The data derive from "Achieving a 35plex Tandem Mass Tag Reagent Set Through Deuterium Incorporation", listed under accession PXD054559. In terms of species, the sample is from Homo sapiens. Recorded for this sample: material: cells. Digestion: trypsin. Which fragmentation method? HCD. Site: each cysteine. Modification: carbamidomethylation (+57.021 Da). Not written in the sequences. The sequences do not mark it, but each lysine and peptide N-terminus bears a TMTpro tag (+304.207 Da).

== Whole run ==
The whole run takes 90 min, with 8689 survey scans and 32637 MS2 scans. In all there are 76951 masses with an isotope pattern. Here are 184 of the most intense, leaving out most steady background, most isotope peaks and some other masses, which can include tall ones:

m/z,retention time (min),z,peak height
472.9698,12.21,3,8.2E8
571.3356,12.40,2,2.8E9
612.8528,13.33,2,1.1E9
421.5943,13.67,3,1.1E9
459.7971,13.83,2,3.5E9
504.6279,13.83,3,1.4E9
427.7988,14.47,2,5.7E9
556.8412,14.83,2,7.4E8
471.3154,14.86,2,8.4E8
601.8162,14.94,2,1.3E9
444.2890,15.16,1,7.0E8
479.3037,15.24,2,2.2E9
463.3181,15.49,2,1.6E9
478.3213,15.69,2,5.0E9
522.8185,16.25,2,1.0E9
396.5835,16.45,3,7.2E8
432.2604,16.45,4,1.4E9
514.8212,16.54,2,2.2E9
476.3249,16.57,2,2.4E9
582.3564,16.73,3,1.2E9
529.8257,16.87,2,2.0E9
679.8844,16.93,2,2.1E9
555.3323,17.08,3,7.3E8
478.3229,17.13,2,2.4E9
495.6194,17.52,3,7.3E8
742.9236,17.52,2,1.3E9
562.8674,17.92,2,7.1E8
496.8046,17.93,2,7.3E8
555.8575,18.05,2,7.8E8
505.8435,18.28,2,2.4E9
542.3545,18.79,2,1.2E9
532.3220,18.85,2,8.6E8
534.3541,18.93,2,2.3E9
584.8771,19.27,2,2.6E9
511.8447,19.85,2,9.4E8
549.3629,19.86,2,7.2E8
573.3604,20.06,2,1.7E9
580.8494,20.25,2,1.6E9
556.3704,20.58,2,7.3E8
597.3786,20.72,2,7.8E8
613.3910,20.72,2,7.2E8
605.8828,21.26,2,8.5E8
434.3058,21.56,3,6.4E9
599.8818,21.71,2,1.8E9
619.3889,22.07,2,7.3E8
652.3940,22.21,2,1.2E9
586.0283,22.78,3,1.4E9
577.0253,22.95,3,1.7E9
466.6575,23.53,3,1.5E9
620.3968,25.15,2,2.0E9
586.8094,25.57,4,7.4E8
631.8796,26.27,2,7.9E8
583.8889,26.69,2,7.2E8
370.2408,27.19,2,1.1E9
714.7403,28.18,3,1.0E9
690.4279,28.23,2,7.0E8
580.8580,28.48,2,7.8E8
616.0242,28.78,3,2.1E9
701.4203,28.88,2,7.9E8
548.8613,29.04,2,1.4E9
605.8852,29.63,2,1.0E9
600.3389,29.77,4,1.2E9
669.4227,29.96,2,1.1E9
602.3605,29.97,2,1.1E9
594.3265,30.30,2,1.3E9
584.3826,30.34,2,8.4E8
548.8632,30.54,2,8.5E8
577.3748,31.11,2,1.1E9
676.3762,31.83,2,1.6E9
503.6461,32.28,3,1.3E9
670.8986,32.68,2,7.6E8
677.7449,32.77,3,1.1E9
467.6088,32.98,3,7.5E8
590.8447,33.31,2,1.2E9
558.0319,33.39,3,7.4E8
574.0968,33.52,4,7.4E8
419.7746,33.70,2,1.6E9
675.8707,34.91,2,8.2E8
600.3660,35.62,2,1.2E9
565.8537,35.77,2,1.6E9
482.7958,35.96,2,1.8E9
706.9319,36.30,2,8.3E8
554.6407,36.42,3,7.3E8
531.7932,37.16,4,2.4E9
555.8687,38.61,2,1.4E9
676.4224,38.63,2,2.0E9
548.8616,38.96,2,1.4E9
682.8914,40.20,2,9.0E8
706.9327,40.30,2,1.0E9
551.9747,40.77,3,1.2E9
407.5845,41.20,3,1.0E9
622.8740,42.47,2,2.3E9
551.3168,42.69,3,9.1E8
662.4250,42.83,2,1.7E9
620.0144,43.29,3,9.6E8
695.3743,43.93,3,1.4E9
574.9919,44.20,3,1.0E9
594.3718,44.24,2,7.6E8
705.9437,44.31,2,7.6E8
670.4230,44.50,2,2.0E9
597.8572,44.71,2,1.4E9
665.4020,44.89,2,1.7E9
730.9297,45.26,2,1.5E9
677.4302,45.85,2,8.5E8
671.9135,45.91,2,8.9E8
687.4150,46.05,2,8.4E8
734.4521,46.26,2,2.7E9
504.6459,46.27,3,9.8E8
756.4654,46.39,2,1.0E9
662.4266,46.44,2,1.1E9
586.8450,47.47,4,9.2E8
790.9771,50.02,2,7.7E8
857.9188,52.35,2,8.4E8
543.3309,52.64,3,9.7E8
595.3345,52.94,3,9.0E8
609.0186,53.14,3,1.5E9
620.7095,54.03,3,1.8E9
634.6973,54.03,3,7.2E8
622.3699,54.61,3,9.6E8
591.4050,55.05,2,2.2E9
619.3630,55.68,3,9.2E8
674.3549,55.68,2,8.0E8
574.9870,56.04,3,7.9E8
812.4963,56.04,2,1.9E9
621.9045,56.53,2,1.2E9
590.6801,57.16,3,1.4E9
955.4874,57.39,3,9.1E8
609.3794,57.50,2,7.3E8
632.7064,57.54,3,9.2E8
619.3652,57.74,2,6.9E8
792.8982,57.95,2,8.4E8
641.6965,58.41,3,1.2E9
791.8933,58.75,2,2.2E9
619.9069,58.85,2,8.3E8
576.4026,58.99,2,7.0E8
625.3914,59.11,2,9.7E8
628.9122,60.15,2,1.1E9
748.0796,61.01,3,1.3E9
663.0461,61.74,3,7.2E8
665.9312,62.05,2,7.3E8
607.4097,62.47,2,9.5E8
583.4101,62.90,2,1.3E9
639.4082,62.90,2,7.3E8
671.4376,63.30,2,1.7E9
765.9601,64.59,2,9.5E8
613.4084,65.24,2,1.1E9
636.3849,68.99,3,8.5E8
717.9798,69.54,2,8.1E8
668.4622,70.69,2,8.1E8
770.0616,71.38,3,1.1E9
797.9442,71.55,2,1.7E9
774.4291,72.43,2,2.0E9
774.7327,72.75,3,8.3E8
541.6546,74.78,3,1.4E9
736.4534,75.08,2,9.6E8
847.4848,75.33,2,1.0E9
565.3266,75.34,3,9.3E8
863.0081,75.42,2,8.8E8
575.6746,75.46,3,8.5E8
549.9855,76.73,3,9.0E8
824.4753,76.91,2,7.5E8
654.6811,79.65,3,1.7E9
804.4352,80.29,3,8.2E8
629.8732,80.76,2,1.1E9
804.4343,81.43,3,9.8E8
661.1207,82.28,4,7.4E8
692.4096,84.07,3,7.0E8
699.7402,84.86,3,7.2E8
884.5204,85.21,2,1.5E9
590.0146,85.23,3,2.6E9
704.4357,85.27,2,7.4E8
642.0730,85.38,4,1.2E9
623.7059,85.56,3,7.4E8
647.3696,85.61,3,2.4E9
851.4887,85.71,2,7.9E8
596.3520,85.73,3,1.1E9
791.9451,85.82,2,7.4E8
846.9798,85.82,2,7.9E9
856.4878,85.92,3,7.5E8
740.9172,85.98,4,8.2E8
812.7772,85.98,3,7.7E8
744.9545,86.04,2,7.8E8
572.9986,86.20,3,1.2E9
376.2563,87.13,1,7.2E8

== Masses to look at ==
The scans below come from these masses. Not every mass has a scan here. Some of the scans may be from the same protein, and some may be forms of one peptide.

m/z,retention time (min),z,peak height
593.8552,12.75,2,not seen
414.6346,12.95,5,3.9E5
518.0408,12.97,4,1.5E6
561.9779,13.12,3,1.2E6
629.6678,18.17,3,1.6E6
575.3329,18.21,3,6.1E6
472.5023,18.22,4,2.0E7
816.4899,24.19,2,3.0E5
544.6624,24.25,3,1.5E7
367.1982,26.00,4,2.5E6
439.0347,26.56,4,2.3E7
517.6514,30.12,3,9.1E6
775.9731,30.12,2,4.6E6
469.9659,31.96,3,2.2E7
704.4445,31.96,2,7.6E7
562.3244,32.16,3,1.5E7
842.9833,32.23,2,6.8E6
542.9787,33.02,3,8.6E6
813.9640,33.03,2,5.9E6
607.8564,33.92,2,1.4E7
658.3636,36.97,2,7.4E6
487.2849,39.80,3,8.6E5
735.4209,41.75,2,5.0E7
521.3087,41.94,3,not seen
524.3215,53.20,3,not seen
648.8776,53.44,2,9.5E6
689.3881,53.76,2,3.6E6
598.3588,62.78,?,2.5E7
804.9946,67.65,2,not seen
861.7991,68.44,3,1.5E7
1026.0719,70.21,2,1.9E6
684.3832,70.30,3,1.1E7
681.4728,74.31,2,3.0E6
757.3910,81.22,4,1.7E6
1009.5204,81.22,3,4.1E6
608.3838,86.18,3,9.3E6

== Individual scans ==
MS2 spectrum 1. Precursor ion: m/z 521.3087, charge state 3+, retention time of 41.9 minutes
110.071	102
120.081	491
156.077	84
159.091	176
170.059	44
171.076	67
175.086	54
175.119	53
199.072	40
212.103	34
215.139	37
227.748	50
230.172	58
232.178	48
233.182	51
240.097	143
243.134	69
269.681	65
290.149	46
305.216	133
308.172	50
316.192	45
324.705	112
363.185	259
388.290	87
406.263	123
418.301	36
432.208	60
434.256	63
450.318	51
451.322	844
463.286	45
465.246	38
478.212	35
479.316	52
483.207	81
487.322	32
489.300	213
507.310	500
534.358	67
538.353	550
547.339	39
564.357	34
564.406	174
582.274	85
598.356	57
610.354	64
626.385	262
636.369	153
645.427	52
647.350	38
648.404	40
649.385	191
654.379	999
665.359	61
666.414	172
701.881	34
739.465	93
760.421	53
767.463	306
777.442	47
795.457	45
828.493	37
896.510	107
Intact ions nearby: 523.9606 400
Match: TTFLEQSK
Posterior probability: 99%
Also possible: n/a
Source protein: ADP-ribosylation factor-related protein 1 (ARFRP1, Q13795)
Identified fragments:
imm(F) 120.08
int. LE-CO 215.14
int. LE 243.13
y(2)++ 269.68
whole tag 305.22
y(3)-H2O++ 324.71
b(1) 406.26
y(1) 451.32
a(2) 479.32
b(2)-H2O 489.30
b(2) 507.31
y(2) 538.35
a(3) 626.39
b(3)-H2O 636.37
y(3)-H2O 648.40
y(3)-NH3 649.39
b(3) 654.38
y(3) 666.41
a(4) 739.47
b(4) 767.46
y(4)-H2O 777.44
y(4) 795.46
b(5) 896.51

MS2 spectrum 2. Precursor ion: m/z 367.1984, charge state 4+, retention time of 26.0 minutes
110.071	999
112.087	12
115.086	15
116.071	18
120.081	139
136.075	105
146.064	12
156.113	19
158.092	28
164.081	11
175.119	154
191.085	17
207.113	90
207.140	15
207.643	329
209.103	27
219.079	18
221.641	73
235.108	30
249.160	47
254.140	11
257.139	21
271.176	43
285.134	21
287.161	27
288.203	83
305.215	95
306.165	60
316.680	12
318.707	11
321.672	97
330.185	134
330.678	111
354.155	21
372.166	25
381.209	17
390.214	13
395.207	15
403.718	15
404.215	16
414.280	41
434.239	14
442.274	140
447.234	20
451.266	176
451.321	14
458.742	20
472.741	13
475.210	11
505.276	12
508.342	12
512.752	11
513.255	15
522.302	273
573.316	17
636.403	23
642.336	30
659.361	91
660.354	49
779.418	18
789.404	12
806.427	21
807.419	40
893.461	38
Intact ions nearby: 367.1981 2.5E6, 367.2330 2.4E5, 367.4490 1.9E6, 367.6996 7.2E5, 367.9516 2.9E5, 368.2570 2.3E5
Match: HMSFHAYIR
Posterior probability: 99%
Also possible: n/a
Source protein: Nuclear protein localization protein 4 homolog (NPLOC4, Q8TAT6)
Identified fragments:
imm(H) 110.07
imm(R-NH3) 112.09
imm(F) 120.08
imm(Y) 136.08
y(1)-NH3 158.09
y(1) 175.12
int. MS-CO 191.09
int. SF-CO 207.11
int. HA 209.10
int. MS 219.08
b(1)++ 221.64
int. SF 235.11
int. FH-CO 257.14
y(2)-NH3 271.18
int. FH 285.13
b(2)++ 287.16
y(2) 288.20
whole tag 305.22
b(3)-H2O++ 321.67
y(5)++ 330.19
b(3)++ 330.68
int. SFH-H2O 354.16
int. SFH 372.17
b(4)-H2O++ 395.21
y(6)++ 403.72
b(4)++ 404.22
a(1) 414.28
y(3)-NH3 434.24
b(1) 442.27
y(7)++ 447.23
y(3) 451.27
b(5)++ 472.74
y(4)-NH3 505.28
y(8)++ 512.75
y(4) 522.30
b(2) 573.32
b(3)-H2O 642.34
y(5) 659.36
b(3) 660.35
a(4) 779.42
b(4)-H2O 789.40
y(6) 806.43
b(4) 807.42
y(7) 893.46

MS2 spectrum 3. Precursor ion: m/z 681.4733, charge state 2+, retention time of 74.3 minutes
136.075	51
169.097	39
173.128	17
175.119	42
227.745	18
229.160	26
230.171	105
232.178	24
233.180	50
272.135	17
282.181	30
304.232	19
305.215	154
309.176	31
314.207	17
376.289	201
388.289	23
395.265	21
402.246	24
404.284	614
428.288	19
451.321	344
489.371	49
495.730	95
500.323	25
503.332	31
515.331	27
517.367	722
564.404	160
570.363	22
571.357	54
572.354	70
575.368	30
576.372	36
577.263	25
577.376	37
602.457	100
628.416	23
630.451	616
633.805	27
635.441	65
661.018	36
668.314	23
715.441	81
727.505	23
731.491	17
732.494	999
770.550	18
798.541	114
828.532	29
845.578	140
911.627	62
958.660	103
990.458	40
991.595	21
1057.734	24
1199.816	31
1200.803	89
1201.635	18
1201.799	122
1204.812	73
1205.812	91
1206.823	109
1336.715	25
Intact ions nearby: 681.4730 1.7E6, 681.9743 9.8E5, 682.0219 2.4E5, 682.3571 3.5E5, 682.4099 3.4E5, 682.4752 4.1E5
Match: VLLPAIK
Posterior probability: 60%
Also possible: VLIPALK (35%)
I/L variants: identical fragment masses.
Source protein: HEAT repeat-containing protein 1 (HEATR1, Q9H583) (or a close relative)
Identified fragments for the first candidate:
int. PA 169.10
int. LPA 282.18
whole tag 305.22
a(1) 376.29
int. LLPA 395.27
b(1) 404.28
y(1) 451.32
a(2) 489.37
b(2) 517.37
y(2) 564.40
a(3) 602.46
b(3) 630.45
y(3) 635.44
b(4) 727.51
y(4) 732.49
a(5) 770.55
b(5) 798.54
y(5) 845.58
b(6) 911.63
y(6) 958.66

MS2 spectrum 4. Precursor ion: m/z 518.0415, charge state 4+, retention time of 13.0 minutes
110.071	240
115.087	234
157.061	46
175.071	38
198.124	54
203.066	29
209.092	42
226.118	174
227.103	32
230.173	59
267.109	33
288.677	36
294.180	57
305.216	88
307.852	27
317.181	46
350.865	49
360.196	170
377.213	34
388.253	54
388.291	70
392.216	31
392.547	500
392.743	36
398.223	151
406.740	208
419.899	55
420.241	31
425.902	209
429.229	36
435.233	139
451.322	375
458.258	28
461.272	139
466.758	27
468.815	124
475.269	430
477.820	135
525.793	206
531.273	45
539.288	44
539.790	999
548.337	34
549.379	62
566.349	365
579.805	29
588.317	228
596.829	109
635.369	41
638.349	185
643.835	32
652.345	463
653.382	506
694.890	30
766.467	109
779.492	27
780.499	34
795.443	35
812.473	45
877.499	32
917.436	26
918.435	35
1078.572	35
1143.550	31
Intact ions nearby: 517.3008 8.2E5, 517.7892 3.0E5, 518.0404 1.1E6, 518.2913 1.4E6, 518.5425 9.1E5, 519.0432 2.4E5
Match: DRVHHEPQLSDK
Posterior probability: 99%
Also possible: n/a
Source protein: Calumenin (CALU, O43852)
Identified fragments:
imm(H) 110.07
int. SD-CO 175.07
int. PQ-CO 198.12
int. SD 203.07
int. EP-H2O 209.09
int. PQ 226.12
int. EP 227.10
int. HE 267.11
b(2)++ 288.68
whole tag 305.22
b(5)+++ 317.18
b(6)+++ 360.20
b(7)+++ 392.55
b(4)-NH3++ 398.22
b(4)++ 406.74
y(8)+++ 419.90
b(1) 420.24
b(8)+++ 435.23
y(1) 451.32
b(5)-NH3++ 466.76
b(5)++ 475.27
b(6)-NH3++ 531.27
b(6)++ 539.79
y(2)-H2O 548.34
y(2) 566.35
b(7)-NH3++ 579.81
b(7)++ 588.32
y(3)-H2O 635.37
b(8)-NH3++ 643.84
b(8)++ 652.35
y(3) 653.38
y(4) 766.47
b(4)-NH3 795.44
b(4) 812.47
y(5)-NH3 877.50
b(6) 1078.57

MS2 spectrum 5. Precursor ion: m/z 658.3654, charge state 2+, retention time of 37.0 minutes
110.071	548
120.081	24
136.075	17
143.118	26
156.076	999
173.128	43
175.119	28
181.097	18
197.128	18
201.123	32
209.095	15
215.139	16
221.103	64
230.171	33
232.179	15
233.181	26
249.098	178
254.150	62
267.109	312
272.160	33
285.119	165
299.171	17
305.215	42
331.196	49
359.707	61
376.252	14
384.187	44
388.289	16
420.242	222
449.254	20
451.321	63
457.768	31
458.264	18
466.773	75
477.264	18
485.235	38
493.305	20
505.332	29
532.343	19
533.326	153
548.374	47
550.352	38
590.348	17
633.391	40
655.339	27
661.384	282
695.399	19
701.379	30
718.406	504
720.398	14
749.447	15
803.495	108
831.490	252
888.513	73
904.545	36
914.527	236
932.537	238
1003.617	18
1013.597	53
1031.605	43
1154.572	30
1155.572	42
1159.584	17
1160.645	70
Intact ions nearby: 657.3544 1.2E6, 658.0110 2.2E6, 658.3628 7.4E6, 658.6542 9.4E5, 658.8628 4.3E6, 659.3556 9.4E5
Match: DLQGLTVEH
Posterior probability: 99%
Also possible: n/a
Source protein: U4/U6.U5 tri-snRNP-associated protein 1 (SART1, O43290)
Identified fragments:
imm(H) 110.07
y(1) 156.08
int. TV-CO 173.13
int. LT-H2O 197.13
int. TV 201.12
int. LT 215.14
int. GLT-H2O 254.15
y(2)-H2O 267.11
int. GLT 272.16
y(2) 285.12
int. LQG 299.17
whole tag 305.22
y(3) 384.19
b(1) 420.24
y(4) 485.24
a(2) 505.33
b(2) 533.33
a(3) 633.39
y(6) 655.34
b(3) 661.38
b(4)-NH3 701.38
b(4) 718.41
a(5) 803.50
b(5) 831.49
a(6) 904.55
b(6)-H2O 914.53
b(6) 932.54
a(7) 1003.62
b(7)-H2O 1013.60
b(7) 1031.61
b(8) 1160.65

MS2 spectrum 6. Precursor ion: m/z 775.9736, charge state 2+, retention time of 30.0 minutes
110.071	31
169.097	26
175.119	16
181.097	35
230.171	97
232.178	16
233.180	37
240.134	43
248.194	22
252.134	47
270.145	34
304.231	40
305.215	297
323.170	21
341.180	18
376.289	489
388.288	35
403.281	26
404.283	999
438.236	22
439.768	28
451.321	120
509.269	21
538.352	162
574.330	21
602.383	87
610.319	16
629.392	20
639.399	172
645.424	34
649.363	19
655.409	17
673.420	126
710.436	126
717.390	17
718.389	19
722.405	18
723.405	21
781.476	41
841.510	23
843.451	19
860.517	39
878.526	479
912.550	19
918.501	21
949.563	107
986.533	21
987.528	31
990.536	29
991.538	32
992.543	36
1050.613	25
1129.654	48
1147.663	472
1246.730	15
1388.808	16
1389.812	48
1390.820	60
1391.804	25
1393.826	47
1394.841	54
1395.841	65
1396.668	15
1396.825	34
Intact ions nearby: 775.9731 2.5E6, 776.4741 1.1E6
Match: VPTAPAATSK
Posterior probability: 99%
Also possible: n/a
Source protein: G2/mitotic-specific cyclin-B1 (CCNB1, P14635)
Identified fragments:
int. AP 169.10
int. APA 240.13
int. PTA-H2O 252.13
int. PTA 270.15
whole tag 305.22
int. TAPA 341.18
a(1) 376.29
b(1) 404.28
int. PTAPA 438.24
y(6)++ 439.77
y(1) 451.32
int. PTAPAA 509.27
y(2) 538.35
y(9)++ 574.33
b(3) 602.38
y(3) 639.40
a(4) 645.42
b(4)-H2O 655.41
b(4) 673.42
y(4) 710.44
y(5) 781.48
b(6) 841.51
y(6)-H2O 860.52
y(6) 878.53
b(7) 912.55
y(7) 949.56
y(8) 1050.61
y(9)-H2O 1129.65
y(9) 1147.66

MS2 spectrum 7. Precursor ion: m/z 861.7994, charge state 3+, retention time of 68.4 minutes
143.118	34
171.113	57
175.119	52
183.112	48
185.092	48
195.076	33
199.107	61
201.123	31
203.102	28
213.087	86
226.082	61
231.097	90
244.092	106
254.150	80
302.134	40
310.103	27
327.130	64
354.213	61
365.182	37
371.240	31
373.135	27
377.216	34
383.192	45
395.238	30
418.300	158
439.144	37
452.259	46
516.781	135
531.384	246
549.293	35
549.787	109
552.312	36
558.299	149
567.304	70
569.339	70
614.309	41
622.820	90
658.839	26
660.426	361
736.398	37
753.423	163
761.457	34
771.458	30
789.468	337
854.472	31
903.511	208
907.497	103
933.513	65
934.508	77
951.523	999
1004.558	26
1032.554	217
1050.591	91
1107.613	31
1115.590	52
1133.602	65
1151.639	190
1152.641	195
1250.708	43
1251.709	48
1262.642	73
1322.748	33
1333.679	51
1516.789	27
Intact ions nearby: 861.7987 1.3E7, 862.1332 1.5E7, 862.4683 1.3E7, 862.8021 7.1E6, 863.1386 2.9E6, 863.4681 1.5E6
Match: LLEENETEAVTVPTPSPTPVR
Posterior probability: 99%
Also possible: n/a
Source protein: BAR/IMD domain-containing adapter protein 2-like 1 (BAIAP2L1, Q9UHR4)
Identified fragments:
int. AV-CO 143.12
int. AV 171.11
y(1) 175.12
int. VT-H2O 183.11
int. PS 185.09
int. PT 199.11
int. VT 201.12
int. ET-CO 203.10
int. ET-H2O 213.09
int. EN-H2O 226.08
int. ET 231.10
int. EN 244.09
int. TEA 302.13
y(3)-NH3 354.21
y(3) 371.24
int. EEN 373.14
y(7)++ 377.22
int. PTPS 383.19
b(1) 418.30
b(2) 531.38
y(5)-NH3 552.31
y(5) 569.34
b(3) 660.43
y(7)-NH3 736.40
y(7) 753.42
b(4)-H2O 771.46
b(4) 789.47
y(8) 854.47
b(5) 903.51
y(9)-H2O 933.51
y(9) 951.52
a(6) 1004.56
b(6) 1032.55
y(10) 1050.59
b(7)-H2O 1115.59
b(7) 1133.60
y(11) 1151.64
y(11) isotope 1152.64
y(12) 1250.71
y(12) isotope 1251.71
b(8) 1262.64
b(9) 1333.68

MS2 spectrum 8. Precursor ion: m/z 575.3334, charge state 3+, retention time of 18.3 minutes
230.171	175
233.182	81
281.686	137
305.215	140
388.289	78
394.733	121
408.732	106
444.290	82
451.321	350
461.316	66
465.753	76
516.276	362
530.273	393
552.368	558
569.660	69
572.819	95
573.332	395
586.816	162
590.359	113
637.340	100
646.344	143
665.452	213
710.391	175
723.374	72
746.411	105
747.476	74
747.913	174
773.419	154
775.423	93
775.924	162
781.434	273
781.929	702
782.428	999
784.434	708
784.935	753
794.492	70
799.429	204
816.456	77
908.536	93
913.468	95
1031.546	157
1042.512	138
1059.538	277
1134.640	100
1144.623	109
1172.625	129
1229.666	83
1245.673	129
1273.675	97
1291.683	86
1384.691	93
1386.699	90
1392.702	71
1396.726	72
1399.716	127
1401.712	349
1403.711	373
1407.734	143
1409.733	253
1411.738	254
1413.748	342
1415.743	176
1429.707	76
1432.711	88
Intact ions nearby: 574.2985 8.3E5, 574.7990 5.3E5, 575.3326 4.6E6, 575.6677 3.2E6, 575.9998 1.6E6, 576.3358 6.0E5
Match: REPENELTK
Posterior probability: 99%
Also possible: n/a
Source protein: tRNA (32-2'-O)-methyltransferase regulator THADA (THADA, Q6YHU6)
Identified fragments:
whole tag 305.22
b(4)++ 408.73
y(1) 451.32
b(1) 461.32
b(5)++ 465.75
b(6)++ 530.27
y(2) 552.37
precursor-NH3+++ 569.66
b(2)-NH3 573.33
b(7)++ 586.82
b(2) 590.36
b(8)++ 637.34
y(3) 665.45
y(4) 794.49
b(4)-NH3 799.43
b(4) 816.46
y(5) 908.54
b(5)-NH3 913.47
a(6) 1031.55
b(6)-NH3 1042.51
b(6) 1059.54
y(7) 1134.64
a(7) 1144.62
b(7) 1172.63
y(8)-H2O 1245.67
b(8) 1273.68

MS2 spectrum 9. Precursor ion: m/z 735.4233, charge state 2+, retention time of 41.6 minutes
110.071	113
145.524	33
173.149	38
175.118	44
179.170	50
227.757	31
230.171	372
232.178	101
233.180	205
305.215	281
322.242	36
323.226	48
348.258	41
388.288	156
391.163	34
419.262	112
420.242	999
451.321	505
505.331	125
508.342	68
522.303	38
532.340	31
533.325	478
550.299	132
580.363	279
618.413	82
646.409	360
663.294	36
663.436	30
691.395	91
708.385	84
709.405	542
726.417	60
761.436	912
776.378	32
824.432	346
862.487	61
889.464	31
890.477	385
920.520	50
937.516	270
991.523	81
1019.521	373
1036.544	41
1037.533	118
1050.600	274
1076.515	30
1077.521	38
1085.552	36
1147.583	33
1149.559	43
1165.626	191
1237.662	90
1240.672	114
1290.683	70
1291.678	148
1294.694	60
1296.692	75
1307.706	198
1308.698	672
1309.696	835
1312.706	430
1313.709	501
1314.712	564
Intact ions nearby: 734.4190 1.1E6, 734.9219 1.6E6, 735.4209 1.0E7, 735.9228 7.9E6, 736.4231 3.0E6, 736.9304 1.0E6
Match: DILDEEK
Posterior probability: 99%
Also possible: n/a
Source protein: HEAT repeat-containing protein 1 (HEATR1, Q9H583)
Identified fragments:
whole tag 305.22
b(1) 420.24
y(1) 451.32
a(2) 505.33
b(2) 533.33
y(2) 580.36
a(3) 618.41
b(3) 646.41
y(3)-H2O 691.40
y(3) 709.41
precursor-H2O++ 726.42
b(4) 761.44
y(4) 824.43
a(5) 862.49
b(5) 890.48
y(5) 937.52
a(6) 991.52
b(6) 1019.52
y(6) 1050.60

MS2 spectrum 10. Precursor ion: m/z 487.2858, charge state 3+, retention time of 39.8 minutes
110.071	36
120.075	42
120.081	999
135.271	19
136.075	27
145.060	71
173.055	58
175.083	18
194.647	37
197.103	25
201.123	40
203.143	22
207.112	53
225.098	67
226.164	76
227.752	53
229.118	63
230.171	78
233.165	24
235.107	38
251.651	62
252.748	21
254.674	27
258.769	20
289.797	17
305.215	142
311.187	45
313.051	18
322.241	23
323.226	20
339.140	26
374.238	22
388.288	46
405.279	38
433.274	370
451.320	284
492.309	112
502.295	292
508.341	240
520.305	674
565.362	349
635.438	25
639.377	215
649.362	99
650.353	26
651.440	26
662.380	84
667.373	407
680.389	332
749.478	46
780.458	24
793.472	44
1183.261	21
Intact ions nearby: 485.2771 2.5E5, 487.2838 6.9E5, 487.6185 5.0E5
Match: QSFLDGGK
Posterior probability: 99%
Also possible: n/a
Source protein: Torsin-1A-interacting protein 2 (TOR1AIP2, Q8NFQ8)
Identified fragments:
imm(F) 120.08
int. DG-CO 145.06
int. DG 173.06
int. LD-CO 201.12
int. SF-CO 207.11
y(1)++ 226.16
int. LD 229.12
int. SF 235.11
y(2)++ 254.67
whole tag 305.22
a(1) 405.28
b(1) 433.27
y(1) 451.32
a(2) 492.31
b(2)-H2O 502.30
y(2) 508.34
b(2) 520.31
y(3) 565.36
a(3) 639.38
b(3)-H2O 649.36
b(3)-NH3 650.35
y(4)-H2O 662.38
b(3) 667.37
y(4) 680.39
b(4) 780.46
y(5) 793.47

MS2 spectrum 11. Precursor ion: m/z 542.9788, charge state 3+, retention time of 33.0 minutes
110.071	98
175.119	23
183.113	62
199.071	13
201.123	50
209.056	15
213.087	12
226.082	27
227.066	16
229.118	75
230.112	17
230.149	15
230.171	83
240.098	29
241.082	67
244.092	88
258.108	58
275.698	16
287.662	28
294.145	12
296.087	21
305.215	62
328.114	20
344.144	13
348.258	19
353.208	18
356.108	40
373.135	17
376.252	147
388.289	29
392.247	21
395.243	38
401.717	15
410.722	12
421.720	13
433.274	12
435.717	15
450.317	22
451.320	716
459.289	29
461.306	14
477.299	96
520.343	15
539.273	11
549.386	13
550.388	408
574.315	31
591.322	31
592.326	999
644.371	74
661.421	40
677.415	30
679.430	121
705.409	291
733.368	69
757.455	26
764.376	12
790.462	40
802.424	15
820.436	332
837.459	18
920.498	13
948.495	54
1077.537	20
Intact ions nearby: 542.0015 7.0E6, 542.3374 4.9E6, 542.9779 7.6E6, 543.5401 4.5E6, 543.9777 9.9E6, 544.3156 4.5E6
Match: ATDLDQEVK
Posterior probability: 99%
Also possible: n/a
Source protein: Cullin-associated NEDD8-dissociated protein 2 (CAND2, O75155)
Identified fragments:
int. DL-CO 201.12
int. DL 229.12
int. QE-CO 230.11
int. QE-H2O 240.10
int. DQ 244.09
int. QE 258.11
y(2)++ 275.70
whole tag 305.22
int. DLD 344.14
a(1) 348.26
int. DQE 373.14
b(1) 376.25
y(4)-H2O++ 395.24
y(1) 451.32
b(2)-H2O 459.29
b(2) 477.30
y(2) 550.39
b(3)-H2O 574.32
b(3) 592.33
y(3)-H2O 661.42
a(4) 677.42
y(3) 679.43
b(4) 705.41
y(4)-NH3 790.46
b(5)-H2O 802.42
b(5) 820.44
a(6) 920.50
b(6) 948.50
b(7) 1077.54

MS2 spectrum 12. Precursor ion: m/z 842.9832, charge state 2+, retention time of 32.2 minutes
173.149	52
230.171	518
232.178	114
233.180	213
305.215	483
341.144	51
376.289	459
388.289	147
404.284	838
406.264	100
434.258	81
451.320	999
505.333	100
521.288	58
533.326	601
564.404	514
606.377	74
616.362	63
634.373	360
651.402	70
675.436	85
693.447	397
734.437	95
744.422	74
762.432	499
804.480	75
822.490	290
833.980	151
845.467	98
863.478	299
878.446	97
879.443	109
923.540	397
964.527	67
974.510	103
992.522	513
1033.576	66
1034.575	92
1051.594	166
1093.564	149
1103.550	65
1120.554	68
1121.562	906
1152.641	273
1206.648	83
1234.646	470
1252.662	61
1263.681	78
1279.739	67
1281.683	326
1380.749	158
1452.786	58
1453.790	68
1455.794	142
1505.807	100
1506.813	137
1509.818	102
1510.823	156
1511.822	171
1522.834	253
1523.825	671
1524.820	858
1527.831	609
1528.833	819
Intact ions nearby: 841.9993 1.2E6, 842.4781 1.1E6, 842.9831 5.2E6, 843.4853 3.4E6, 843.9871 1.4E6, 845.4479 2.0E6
Match: VETQTEELK
Posterior probability: 99%
Also possible: n/a
Source protein: Nipped-B-like protein (NIPBL, Q6KC79)
Identified fragments:
whole tag 305.22
a(1) 376.29
b(1) 404.28
y(1) 451.32
a(2) 505.33
b(2) 533.33
y(2) 564.40
a(3) 606.38
b(3)-H2O 616.36
b(3) 634.37
y(3)-H2O 675.44
y(3) 693.45
a(4) 734.44
b(4)-H2O 744.42
b(4) 762.43
y(4)-H2O 804.48
y(4) 822.49
precursor-H2O++ 833.98
b(5)-H2O 845.47
b(5) 863.48
y(5) 923.54
a(6) 964.53
b(6)-H2O 974.51
b(6) 992.52
y(6)-H2O 1033.58
y(6)-NH3 1034.58
y(6) 1051.59
a(7) 1093.56
b(7)-H2O 1103.55
b(7) 1121.56
y(7) 1152.64
a(8) 1206.65
b(8) 1234.65
y(8)-H2O 1263.68
y(8) 1281.68

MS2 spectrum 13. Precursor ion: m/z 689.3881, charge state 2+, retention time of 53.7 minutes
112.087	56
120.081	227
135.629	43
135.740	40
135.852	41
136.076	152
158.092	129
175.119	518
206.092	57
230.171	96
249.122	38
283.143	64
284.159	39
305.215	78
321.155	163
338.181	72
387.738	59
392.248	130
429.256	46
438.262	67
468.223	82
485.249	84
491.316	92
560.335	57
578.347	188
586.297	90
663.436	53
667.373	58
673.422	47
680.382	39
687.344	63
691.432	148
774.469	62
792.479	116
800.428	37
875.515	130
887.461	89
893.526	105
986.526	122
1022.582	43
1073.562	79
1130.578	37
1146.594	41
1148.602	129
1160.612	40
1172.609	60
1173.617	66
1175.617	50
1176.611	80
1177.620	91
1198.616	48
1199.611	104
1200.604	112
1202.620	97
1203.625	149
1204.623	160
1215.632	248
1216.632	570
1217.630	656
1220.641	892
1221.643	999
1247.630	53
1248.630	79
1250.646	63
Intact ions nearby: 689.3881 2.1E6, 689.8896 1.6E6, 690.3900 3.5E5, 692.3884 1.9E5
Match: SVSLTTFYR
Posterior probability: 99%
Also possible: n/a
Source protein: Protein Jumonji (JARID2, Q92833)
Identified fragments:
imm(R-NH3) 112.09
imm(F) 120.08
imm(Y) 136.08
y(1)-NH3 158.09
y(1) 175.12
whole tag 305.22
y(2)-NH3 321.16
y(2) 338.18
b(1) 392.25
y(3)-NH3 468.22
y(3) 485.25
b(2) 491.32
b(3)-H2O 560.34
b(3) 578.35
y(4) 586.30
a(4) 663.44
b(4)-H2O 673.42
precursor-H2O++ 680.38
y(5) 687.34
b(4) 691.43
b(5)-H2O 774.47
b(5) 792.48
y(6) 800.43
b(6)-H2O 875.52
y(7) 887.46
b(6) 893.53
y(8) 986.53
b(7)-H2O 1022.58

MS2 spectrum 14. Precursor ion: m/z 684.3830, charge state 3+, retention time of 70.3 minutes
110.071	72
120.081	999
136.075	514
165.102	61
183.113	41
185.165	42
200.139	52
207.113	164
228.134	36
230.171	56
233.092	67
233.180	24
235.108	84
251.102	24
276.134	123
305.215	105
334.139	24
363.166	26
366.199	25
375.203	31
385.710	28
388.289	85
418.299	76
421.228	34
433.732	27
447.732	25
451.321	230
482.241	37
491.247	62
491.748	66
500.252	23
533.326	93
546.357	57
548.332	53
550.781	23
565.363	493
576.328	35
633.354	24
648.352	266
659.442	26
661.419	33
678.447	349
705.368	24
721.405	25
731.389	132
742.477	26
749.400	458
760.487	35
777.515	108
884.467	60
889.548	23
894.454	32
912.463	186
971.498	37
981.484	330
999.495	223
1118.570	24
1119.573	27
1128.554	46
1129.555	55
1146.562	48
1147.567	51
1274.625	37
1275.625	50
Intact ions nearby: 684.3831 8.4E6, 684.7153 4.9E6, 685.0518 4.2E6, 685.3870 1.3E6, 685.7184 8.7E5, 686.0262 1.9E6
Match: LDDTYSFQVINK
Posterior probability: 99%
Also possible: n/a
Source protein: HEAT repeat-containing protein 1 (HEATR1, Q9H583)
Identified fragments:
imm(F) 120.08
imm(Y) 136.08
int. QV-CO 200.14
int. SF-CO 207.11
int. QV 228.13
int. YS-H2O 233.09
int. SF 235.11
int. YS 251.10
int. FQ 276.13
whole tag 305.22
int. SFQ 363.17
int. FQV 375.20
b(1) 418.30
y(1) 451.32
b(2) 533.33
y(2)-NH3 548.33
y(2) 565.36
b(3) 648.35
y(3)-NH3 661.42
y(3) 678.45
a(4) 721.41
b(4)-H2O 731.39
b(4) 749.40
y(4)-NH3 760.49
y(4) 777.52
a(5) 884.47
b(5)-H2O 894.45
b(5) 912.46
a(6) 971.50
b(6)-H2O 981.48
b(6) 999.50
a(7) 1118.57
a(7) isotope 1119.57
b(7)-H2O 1128.55
b(7)-H2O isotope 1129.56
b(7) 1146.56
b(7) isotope 1147.57
b(8) 1274.63
b(8) isotope 1275.63

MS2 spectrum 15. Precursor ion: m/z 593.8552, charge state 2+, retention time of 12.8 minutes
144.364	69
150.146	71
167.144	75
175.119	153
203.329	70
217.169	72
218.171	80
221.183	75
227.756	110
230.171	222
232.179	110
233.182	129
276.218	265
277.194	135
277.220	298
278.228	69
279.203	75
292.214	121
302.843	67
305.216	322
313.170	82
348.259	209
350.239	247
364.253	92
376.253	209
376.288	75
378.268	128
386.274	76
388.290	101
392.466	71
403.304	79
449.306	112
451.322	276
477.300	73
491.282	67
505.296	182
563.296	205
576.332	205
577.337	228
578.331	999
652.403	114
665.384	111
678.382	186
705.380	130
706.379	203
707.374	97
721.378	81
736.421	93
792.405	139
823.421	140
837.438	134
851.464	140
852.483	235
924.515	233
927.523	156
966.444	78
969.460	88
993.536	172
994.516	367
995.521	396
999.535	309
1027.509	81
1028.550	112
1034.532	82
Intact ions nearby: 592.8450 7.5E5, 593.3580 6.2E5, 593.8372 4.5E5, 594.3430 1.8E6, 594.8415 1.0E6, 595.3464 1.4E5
Match: unidentified

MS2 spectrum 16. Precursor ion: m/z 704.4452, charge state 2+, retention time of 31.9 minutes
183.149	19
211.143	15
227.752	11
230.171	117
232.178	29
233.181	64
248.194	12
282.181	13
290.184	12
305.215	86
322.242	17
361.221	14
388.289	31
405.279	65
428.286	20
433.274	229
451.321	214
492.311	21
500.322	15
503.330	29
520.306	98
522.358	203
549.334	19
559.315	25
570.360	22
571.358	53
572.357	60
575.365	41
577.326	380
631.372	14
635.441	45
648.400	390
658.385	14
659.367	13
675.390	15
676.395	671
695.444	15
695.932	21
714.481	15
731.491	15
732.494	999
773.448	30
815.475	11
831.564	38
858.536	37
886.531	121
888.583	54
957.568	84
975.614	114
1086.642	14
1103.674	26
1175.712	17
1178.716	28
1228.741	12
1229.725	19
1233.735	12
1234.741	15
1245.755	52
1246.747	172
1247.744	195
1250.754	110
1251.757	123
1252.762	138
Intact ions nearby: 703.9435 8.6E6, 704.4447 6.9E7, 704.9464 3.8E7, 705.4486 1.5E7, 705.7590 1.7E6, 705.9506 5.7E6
Match: QSGVPLAK
Posterior probability: 99%
Also possible: n/a
Source protein: HEAT repeat-containing protein 1 (HEATR1, Q9H583)
Identified fragments:
int. PL-CO 183.15
int. PL 211.14
int. PLA 282.18
whole tag 305.22
a(1) 405.28
b(1) 433.27
y(1) 451.32
a(2) 492.31
b(2) 520.31
y(2) 522.36
a(3) 549.33
b(3)-H2O 559.32
b(3) 577.33
y(3) 635.44
a(4) 648.40
b(4)-H2O 658.39
b(4)-NH3 659.37
b(4) 676.40
precursor-H2O++ 695.44
precursor-NH3++ 695.93
y(4)-H2O 714.48
y(4) 732.49
b(5) 773.45
y(5) 831.56
a(6) 858.54
b(6) 886.53
y(6) 888.58
b(7) 957.57
y(7) 975.61

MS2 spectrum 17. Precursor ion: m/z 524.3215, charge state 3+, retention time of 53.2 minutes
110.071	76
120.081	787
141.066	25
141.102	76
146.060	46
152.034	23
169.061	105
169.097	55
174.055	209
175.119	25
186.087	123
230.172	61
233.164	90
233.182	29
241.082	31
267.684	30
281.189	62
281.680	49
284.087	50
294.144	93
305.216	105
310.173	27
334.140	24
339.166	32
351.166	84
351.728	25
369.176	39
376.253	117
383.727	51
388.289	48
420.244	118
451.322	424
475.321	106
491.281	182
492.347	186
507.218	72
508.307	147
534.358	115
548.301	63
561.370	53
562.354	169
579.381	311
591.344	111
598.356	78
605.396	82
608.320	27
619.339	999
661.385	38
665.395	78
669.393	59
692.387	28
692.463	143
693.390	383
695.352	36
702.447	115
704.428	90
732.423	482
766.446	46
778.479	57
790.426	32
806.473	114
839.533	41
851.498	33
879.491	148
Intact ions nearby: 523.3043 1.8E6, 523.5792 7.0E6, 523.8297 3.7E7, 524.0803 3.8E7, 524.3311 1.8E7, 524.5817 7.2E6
Match: DAQIFIQK
Posterior probability: 50%
Also possible: DAQLFIQK (50%)
I/L variants: identical fragment masses.
Source protein: Catalase (CAT, P04040)
Identified fragments for the first candidate:
imm(F) 120.08
y(2)-NH3++ 281.68
whole tag 305.22
b(1) 420.24
y(1) 451.32
b(2) 491.28
y(2)-H2O 561.37
y(2)-NH3 562.35
y(2) 579.38
a(3) 591.34
b(3) 619.34
y(3) 692.46
a(4) 704.43
b(4) 732.42
y(4) 839.53
a(5) 851.50
b(5) 879.49

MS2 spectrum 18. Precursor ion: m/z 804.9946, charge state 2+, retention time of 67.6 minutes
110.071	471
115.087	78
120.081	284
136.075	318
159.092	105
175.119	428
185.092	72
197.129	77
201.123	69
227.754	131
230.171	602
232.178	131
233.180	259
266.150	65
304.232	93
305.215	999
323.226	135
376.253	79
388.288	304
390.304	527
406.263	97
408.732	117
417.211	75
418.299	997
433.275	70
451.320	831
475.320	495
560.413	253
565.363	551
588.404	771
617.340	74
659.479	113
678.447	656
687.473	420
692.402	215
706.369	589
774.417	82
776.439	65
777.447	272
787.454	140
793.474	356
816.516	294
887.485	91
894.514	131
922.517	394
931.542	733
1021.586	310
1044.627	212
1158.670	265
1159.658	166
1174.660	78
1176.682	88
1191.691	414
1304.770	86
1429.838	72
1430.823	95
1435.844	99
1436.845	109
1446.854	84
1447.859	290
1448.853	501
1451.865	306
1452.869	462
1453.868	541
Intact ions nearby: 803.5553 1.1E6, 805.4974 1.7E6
Match: IGLVEDLNK
Posterior probability: 99%
Also possible: n/a
Source protein: Nipped-B-like protein (NIPBL, Q6KC79)
Identified fragments:
whole tag 305.22
a(1) 390.30
b(1) 418.30
y(1) 451.32
b(2) 475.32
a(3) 560.41
y(2) 565.36
b(3) 588.40
a(4) 659.48
y(3) 678.45
b(4) 687.47
y(4) 793.47
b(5) 816.52
y(5) 922.52
b(6) 931.54
y(6) 1021.59
b(7) 1044.63
b(8) 1158.67
y(8)-NH3 1174.66
y(8) 1191.69

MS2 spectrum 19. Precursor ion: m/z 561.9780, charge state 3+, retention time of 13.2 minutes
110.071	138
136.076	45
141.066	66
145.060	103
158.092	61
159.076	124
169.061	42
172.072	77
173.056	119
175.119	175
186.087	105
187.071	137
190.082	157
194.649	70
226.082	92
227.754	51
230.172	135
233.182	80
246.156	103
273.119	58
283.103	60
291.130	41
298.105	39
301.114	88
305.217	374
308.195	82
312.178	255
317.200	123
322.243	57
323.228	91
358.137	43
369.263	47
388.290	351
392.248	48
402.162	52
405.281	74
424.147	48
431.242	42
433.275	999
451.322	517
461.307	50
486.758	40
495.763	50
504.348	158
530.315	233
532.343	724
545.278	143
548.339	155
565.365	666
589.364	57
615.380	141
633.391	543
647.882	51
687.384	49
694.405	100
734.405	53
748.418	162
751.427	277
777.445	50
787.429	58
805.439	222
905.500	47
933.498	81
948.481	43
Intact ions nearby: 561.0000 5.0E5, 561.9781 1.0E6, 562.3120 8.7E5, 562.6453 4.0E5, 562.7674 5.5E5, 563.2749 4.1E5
Match: QVTN[+0.9840]GQGENK
Posterior probability: 99%
Also possible: n/a
Source protein: C-Jun-amino-terminal kinase-interacting protein 4 (SPAG9, O60271)
Identified fragments:
int. N[+0.9840]G-CO 145.06
int. GQ-CO 158.09
int. GE-CO 159.08
int. GE-H2O 169.06
int. N[+0.9840]G 173.06
int. GQ 186.09
int. GE 187.07
int. N[+0.9840]GQ 301.11
whole tag 305.22
int. N[+0.9840]GQG 358.14
int. TN[+0.9840]GQ 402.16
a(1) 405.28
y(5)-H2O++ 431.24
b(1) 433.28
y(1) 451.32
a(2) 504.35
b(2) 532.34
y(2)-NH3 548.34
y(2) 565.37
b(3)-H2O 615.38
b(3) 633.39
y(3) 694.41
y(4)-NH3 734.41
b(4) 748.42
y(4) 751.43
a(5) 777.45
b(5)-H2O 787.43
b(5) 805.44
a(6) 905.50
b(6) 933.50

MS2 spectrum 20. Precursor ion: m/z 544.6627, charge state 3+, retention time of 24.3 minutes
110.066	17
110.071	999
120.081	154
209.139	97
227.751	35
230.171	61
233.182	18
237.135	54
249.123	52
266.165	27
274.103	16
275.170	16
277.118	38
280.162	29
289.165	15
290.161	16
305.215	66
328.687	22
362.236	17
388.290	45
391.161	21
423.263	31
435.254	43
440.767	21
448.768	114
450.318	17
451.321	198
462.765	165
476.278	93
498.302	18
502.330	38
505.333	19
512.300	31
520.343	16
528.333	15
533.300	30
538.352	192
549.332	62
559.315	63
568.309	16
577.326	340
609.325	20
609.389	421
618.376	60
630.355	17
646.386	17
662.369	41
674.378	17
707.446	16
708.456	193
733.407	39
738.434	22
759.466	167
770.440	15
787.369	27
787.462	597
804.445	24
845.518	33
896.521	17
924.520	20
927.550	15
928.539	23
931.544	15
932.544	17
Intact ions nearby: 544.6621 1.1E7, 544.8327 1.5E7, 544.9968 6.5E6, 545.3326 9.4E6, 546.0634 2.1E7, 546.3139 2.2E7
Match: GNTPLHVASK
Posterior probability: 99%
Also possible: n/a
Source protein: ARF GTPase-activating protein GIT2 (GIT2, Q14161)
Identified fragments:
imm(H) 110.07
int. HV-CO 209.14
int. HV 237.14
whole tag 305.22
b(1) 362.24
y(5)++ 423.26
y(1) 451.32
b(6)++ 462.77
b(2) 476.28
b(7)++ 512.30
y(2)-H2O 520.34
y(7)++ 528.33
y(2) 538.35
a(3) 549.33
b(3)-H2O 559.32
b(3) 577.33
y(3) 609.39
a(4) 646.39
b(4) 674.38
y(4) 708.46
a(5) 759.47
b(5)-NH3 770.44
b(5) 787.46
y(5) 845.52
a(6) 896.52
b(6) 924.52

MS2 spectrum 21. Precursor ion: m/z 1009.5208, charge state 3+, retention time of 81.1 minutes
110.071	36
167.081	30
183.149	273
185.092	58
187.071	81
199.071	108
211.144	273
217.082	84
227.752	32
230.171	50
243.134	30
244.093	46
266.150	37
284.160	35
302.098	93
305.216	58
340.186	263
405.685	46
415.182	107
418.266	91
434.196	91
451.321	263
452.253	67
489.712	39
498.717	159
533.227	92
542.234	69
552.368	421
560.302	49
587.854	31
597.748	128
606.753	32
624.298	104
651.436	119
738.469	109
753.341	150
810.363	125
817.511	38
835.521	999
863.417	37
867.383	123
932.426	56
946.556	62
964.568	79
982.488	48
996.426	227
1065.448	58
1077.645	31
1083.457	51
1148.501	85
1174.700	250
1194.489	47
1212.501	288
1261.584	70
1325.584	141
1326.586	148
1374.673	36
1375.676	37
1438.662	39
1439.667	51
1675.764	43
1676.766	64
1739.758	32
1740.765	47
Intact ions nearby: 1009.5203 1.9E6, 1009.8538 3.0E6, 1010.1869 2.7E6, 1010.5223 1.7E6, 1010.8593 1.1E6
Match: M[+15.9949]GDEGGESELLGEDLPLEPSVTK
Posterior probability: 99%
Also possible: n/a
Source protein: C-Jun-amino-terminal kinase-interacting protein 4 (SPAG9, O60271)
Identified fragments:
int. PS-H2O 167.08
int. LP-CO 183.15
int. PS 185.09
int. EG 187.07
int. ES-H2O 199.07
int. LP 211.14
int. ES 217.08
int. EL 243.13
int. EGG 244.09
int. PSV-H2O 266.15
int. PSV 284.16
int. GDE 302.10
whole tag 305.22
int. PLE 340.19
int. LGED 415.18
y(5)++ 418.27
y(1) 451.32
b(1) 452.25
y(2) 552.37
b(3)-CH4SO 560.30
y(8)++ 587.85
b(3) 624.30
y(3) 651.44
y(4) 738.47
b(4) 753.34
b(5) 810.36
y(5)-H2O 817.51
y(5) 835.52
b(6) 867.38
b(7)-CH4SO 932.43
y(6)-H2O 946.56
y(6) 964.57
b(7) 996.43
b(8)-H2O 1065.45
y(7) 1077.65
b(8) 1083.46
b(9)-CH4SO 1148.50
y(8) 1174.70
b(9)-H2O 1194.49
b(9) 1212.50
b(10)-CH4SO 1261.58
b(10) 1325.58
b(10) isotope 1326.59
b(11)-CH4SO 1374.67
b(11)-CH4SO isotope 1375.68
b(11) 1438.66
b(11) isotope 1439.67
b(14)-CH4SO 1675.76
b(14)-CH4SO isotope 1676.77
b(14) 1739.76
b(14) isotope 1740.77

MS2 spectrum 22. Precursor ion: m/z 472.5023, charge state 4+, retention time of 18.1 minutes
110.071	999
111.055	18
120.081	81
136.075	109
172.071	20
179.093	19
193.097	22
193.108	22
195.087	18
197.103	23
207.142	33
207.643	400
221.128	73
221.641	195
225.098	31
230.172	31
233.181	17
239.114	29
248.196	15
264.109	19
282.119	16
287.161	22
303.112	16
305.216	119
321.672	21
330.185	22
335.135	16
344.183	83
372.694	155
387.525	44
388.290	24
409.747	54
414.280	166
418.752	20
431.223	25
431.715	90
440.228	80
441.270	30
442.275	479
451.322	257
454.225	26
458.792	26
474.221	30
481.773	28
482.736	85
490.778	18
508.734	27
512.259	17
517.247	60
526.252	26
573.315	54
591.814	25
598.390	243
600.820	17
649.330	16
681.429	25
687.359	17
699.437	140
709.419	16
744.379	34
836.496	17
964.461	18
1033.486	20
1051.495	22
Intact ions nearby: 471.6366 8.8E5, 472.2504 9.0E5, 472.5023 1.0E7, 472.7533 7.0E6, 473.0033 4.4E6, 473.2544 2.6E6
Match: HMNGYGSHTFK
Posterior probability: 99%
Also possible: n/a
Source protein: Catalase (CAT, P04040)
Identified fragments:
imm(H) 110.07
imm(F) 120.08
imm(Y) 136.08
int. NG 172.07
int. SH-CO 197.10
b(1)++ 221.64
int. SH 225.10
int. HT 239.11
int. GSH-H2O 264.11
int. GSH 282.12
b(2)++ 287.16
int. MNG 303.11
whole tag 305.22
int. NGY 335.14
b(3)++ 344.18
b(4)++ 372.69
y(4)-H2O++ 409.75
a(1) 414.28
y(4)++ 418.75
b(1) 442.28
y(1) 451.32
b(5)++ 454.23
b(6)-NH3++ 474.22
y(6)-H2O++ 481.77
b(6)++ 482.74
y(6)++ 490.78
b(7)-H2O++ 517.25
b(7)++ 526.25
b(2) 573.32
y(8)-H2O++ 591.81
y(2) 598.39
y(8)++ 600.82
y(9)-NH3++ 649.33
y(3)-H2O 681.43
b(3) 687.36
y(3) 699.44
b(4) 744.38
y(4) 836.50
b(6) 964.46
b(7)-H2O 1033.49
b(7) 1051.50

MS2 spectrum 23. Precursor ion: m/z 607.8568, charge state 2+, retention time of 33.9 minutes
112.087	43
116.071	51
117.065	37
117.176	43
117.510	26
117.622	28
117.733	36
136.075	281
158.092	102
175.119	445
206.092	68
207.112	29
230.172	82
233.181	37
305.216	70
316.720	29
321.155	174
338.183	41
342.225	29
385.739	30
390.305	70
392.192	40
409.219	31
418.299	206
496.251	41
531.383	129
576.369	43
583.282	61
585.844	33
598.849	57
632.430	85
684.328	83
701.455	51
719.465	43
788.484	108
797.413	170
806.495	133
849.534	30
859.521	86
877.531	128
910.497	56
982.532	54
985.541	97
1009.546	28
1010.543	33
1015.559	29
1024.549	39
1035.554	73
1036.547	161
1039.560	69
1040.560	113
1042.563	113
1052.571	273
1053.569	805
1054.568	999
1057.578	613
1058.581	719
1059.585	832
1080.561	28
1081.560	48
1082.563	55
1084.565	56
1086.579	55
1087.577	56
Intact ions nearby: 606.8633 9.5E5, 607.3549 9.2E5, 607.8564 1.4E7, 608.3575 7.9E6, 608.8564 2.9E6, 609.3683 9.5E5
Match: LLTSSAYR
Posterior probability: 99%
Also possible: n/a
Source protein: ARF GTPase-activating protein GIT2 (GIT2, Q14161)
Identified fragments:
imm(R-NH3) 112.09
imm(Y) 136.08
y(1)-NH3 158.09
y(1) 175.12
whole tag 305.22
y(2)-NH3 321.16
y(2) 338.18
a(1) 390.31
y(3)-NH3 392.19
y(3) 409.22
b(1) 418.30
y(4) 496.25
b(2) 531.38
y(5) 583.28
precursor-H2O++ 598.85
b(3) 632.43
y(6) 684.33
b(4)-H2O 701.46
b(4) 719.47
b(5)-H2O 788.48
y(7) 797.41
b(5) 806.50
a(6) 849.53
b(6)-H2O 859.52
b(6) 877.53

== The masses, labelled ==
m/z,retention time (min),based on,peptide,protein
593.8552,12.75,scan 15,not assigned,-
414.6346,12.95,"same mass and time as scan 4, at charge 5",DRVHHEPQLSDK,CALU
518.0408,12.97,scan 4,DRVHHEPQLSDK,CALU
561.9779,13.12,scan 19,QVTN[+0.9840]GQGENK,SPAG9
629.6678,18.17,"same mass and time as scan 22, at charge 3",HMNGYGSHTFK,CAT
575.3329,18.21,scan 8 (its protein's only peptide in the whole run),REPENELTK,THADA (rests on one peptide)
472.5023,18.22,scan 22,HMNGYGSHTFK,CAT
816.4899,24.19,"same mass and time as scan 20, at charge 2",GNTPLHVASK,GIT2
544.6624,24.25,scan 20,GNTPLHVASK,GIT2
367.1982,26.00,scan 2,HMSFHAYIR,NPLOC4
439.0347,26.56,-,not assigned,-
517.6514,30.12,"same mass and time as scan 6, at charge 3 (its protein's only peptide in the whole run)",VPTAPAATSK,CCNB1 (rests on one peptide)
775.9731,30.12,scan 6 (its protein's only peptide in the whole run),VPTAPAATSK,CCNB1 (rests on one peptide)
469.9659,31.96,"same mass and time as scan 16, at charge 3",QSGVPLAK,HEATR1
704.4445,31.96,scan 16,QSGVPLAK,HEATR1
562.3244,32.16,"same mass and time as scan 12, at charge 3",VETQTEELK,NIPBL
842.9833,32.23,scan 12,VETQTEELK,NIPBL
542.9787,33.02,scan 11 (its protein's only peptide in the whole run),ATDLDQEVK,CAND2 (rests on one peptide)
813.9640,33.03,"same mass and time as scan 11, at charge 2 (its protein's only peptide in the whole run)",ATDLDQEVK,CAND2 (rests on one peptide)
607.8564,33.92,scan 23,LLTSSAYR,GIT2
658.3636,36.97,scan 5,DLQGLTVEH,SART1
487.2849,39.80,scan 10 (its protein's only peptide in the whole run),QSFLDGGK,TOR1AIP2 (rests on one peptide)
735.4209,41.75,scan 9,DILDEEK,HEATR1
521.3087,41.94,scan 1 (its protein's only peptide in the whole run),TTFLEQSK,ARFRP1 (rests on one peptide)
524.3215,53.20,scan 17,DAQIFIQK (I or L uncertain),CAT
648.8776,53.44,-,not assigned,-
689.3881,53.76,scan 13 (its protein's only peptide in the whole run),SVSLTTFYR,JARID2 (rests on one peptide)
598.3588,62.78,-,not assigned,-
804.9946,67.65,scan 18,IGLVEDLNK,NIPBL
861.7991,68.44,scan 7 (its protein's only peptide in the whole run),LLEENETEAVTVPTPSPTPVR,BAIAP2L1 (rests on one peptide)
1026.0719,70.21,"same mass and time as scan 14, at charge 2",LDDTYSFQVINK,HEATR1
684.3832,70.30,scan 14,LDDTYSFQVINK,HEATR1
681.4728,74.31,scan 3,VLLPAIK (I or L uncertain),HEATR1 (or a close relative)
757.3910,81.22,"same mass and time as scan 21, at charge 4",M[+15.9949]GDEGGESELLGEDLPLEPSVTK,SPAG9
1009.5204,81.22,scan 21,M[+15.9949]GDEGGESELLGEDLPLEPSVTK,SPAG9
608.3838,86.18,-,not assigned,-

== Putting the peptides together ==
- Scans 3, 9, 14 and 16: 4 peptides of HEAT repeat-containing protein 1 (HEATR1, Q9H583). These scans cover residues 168-175, 1276-1282, 1337-1348 and 1821-1827 of its 2144 residues. 1 of the peptides could also come from a close relative.
- Scans 12 and 18: 2 peptides of Nipped-B-like protein (NIPBL, Q6KC79). These scans cover residues 644-652 and 989-997 of its 2804 residues.
- Scans 17 and 22: 2 peptides of Catalase (CAT, P04040). These scans cover residues 211-221 and 469-476 of its 527 residues.
- Scans 19 and 21: 2 peptides of C-Jun-amino-terminal kinase-interacting protein 4 (SPAG9, O60271). These scans cover residues 656-665 and 1283-1305 of its 1321 residues.
- Scans 20 and 23: 2 peptides of ARF GTPase-activating protein GIT2 (GIT2, Q14161). These scans cover residues 167-176 and 702-709 of its 759 residues.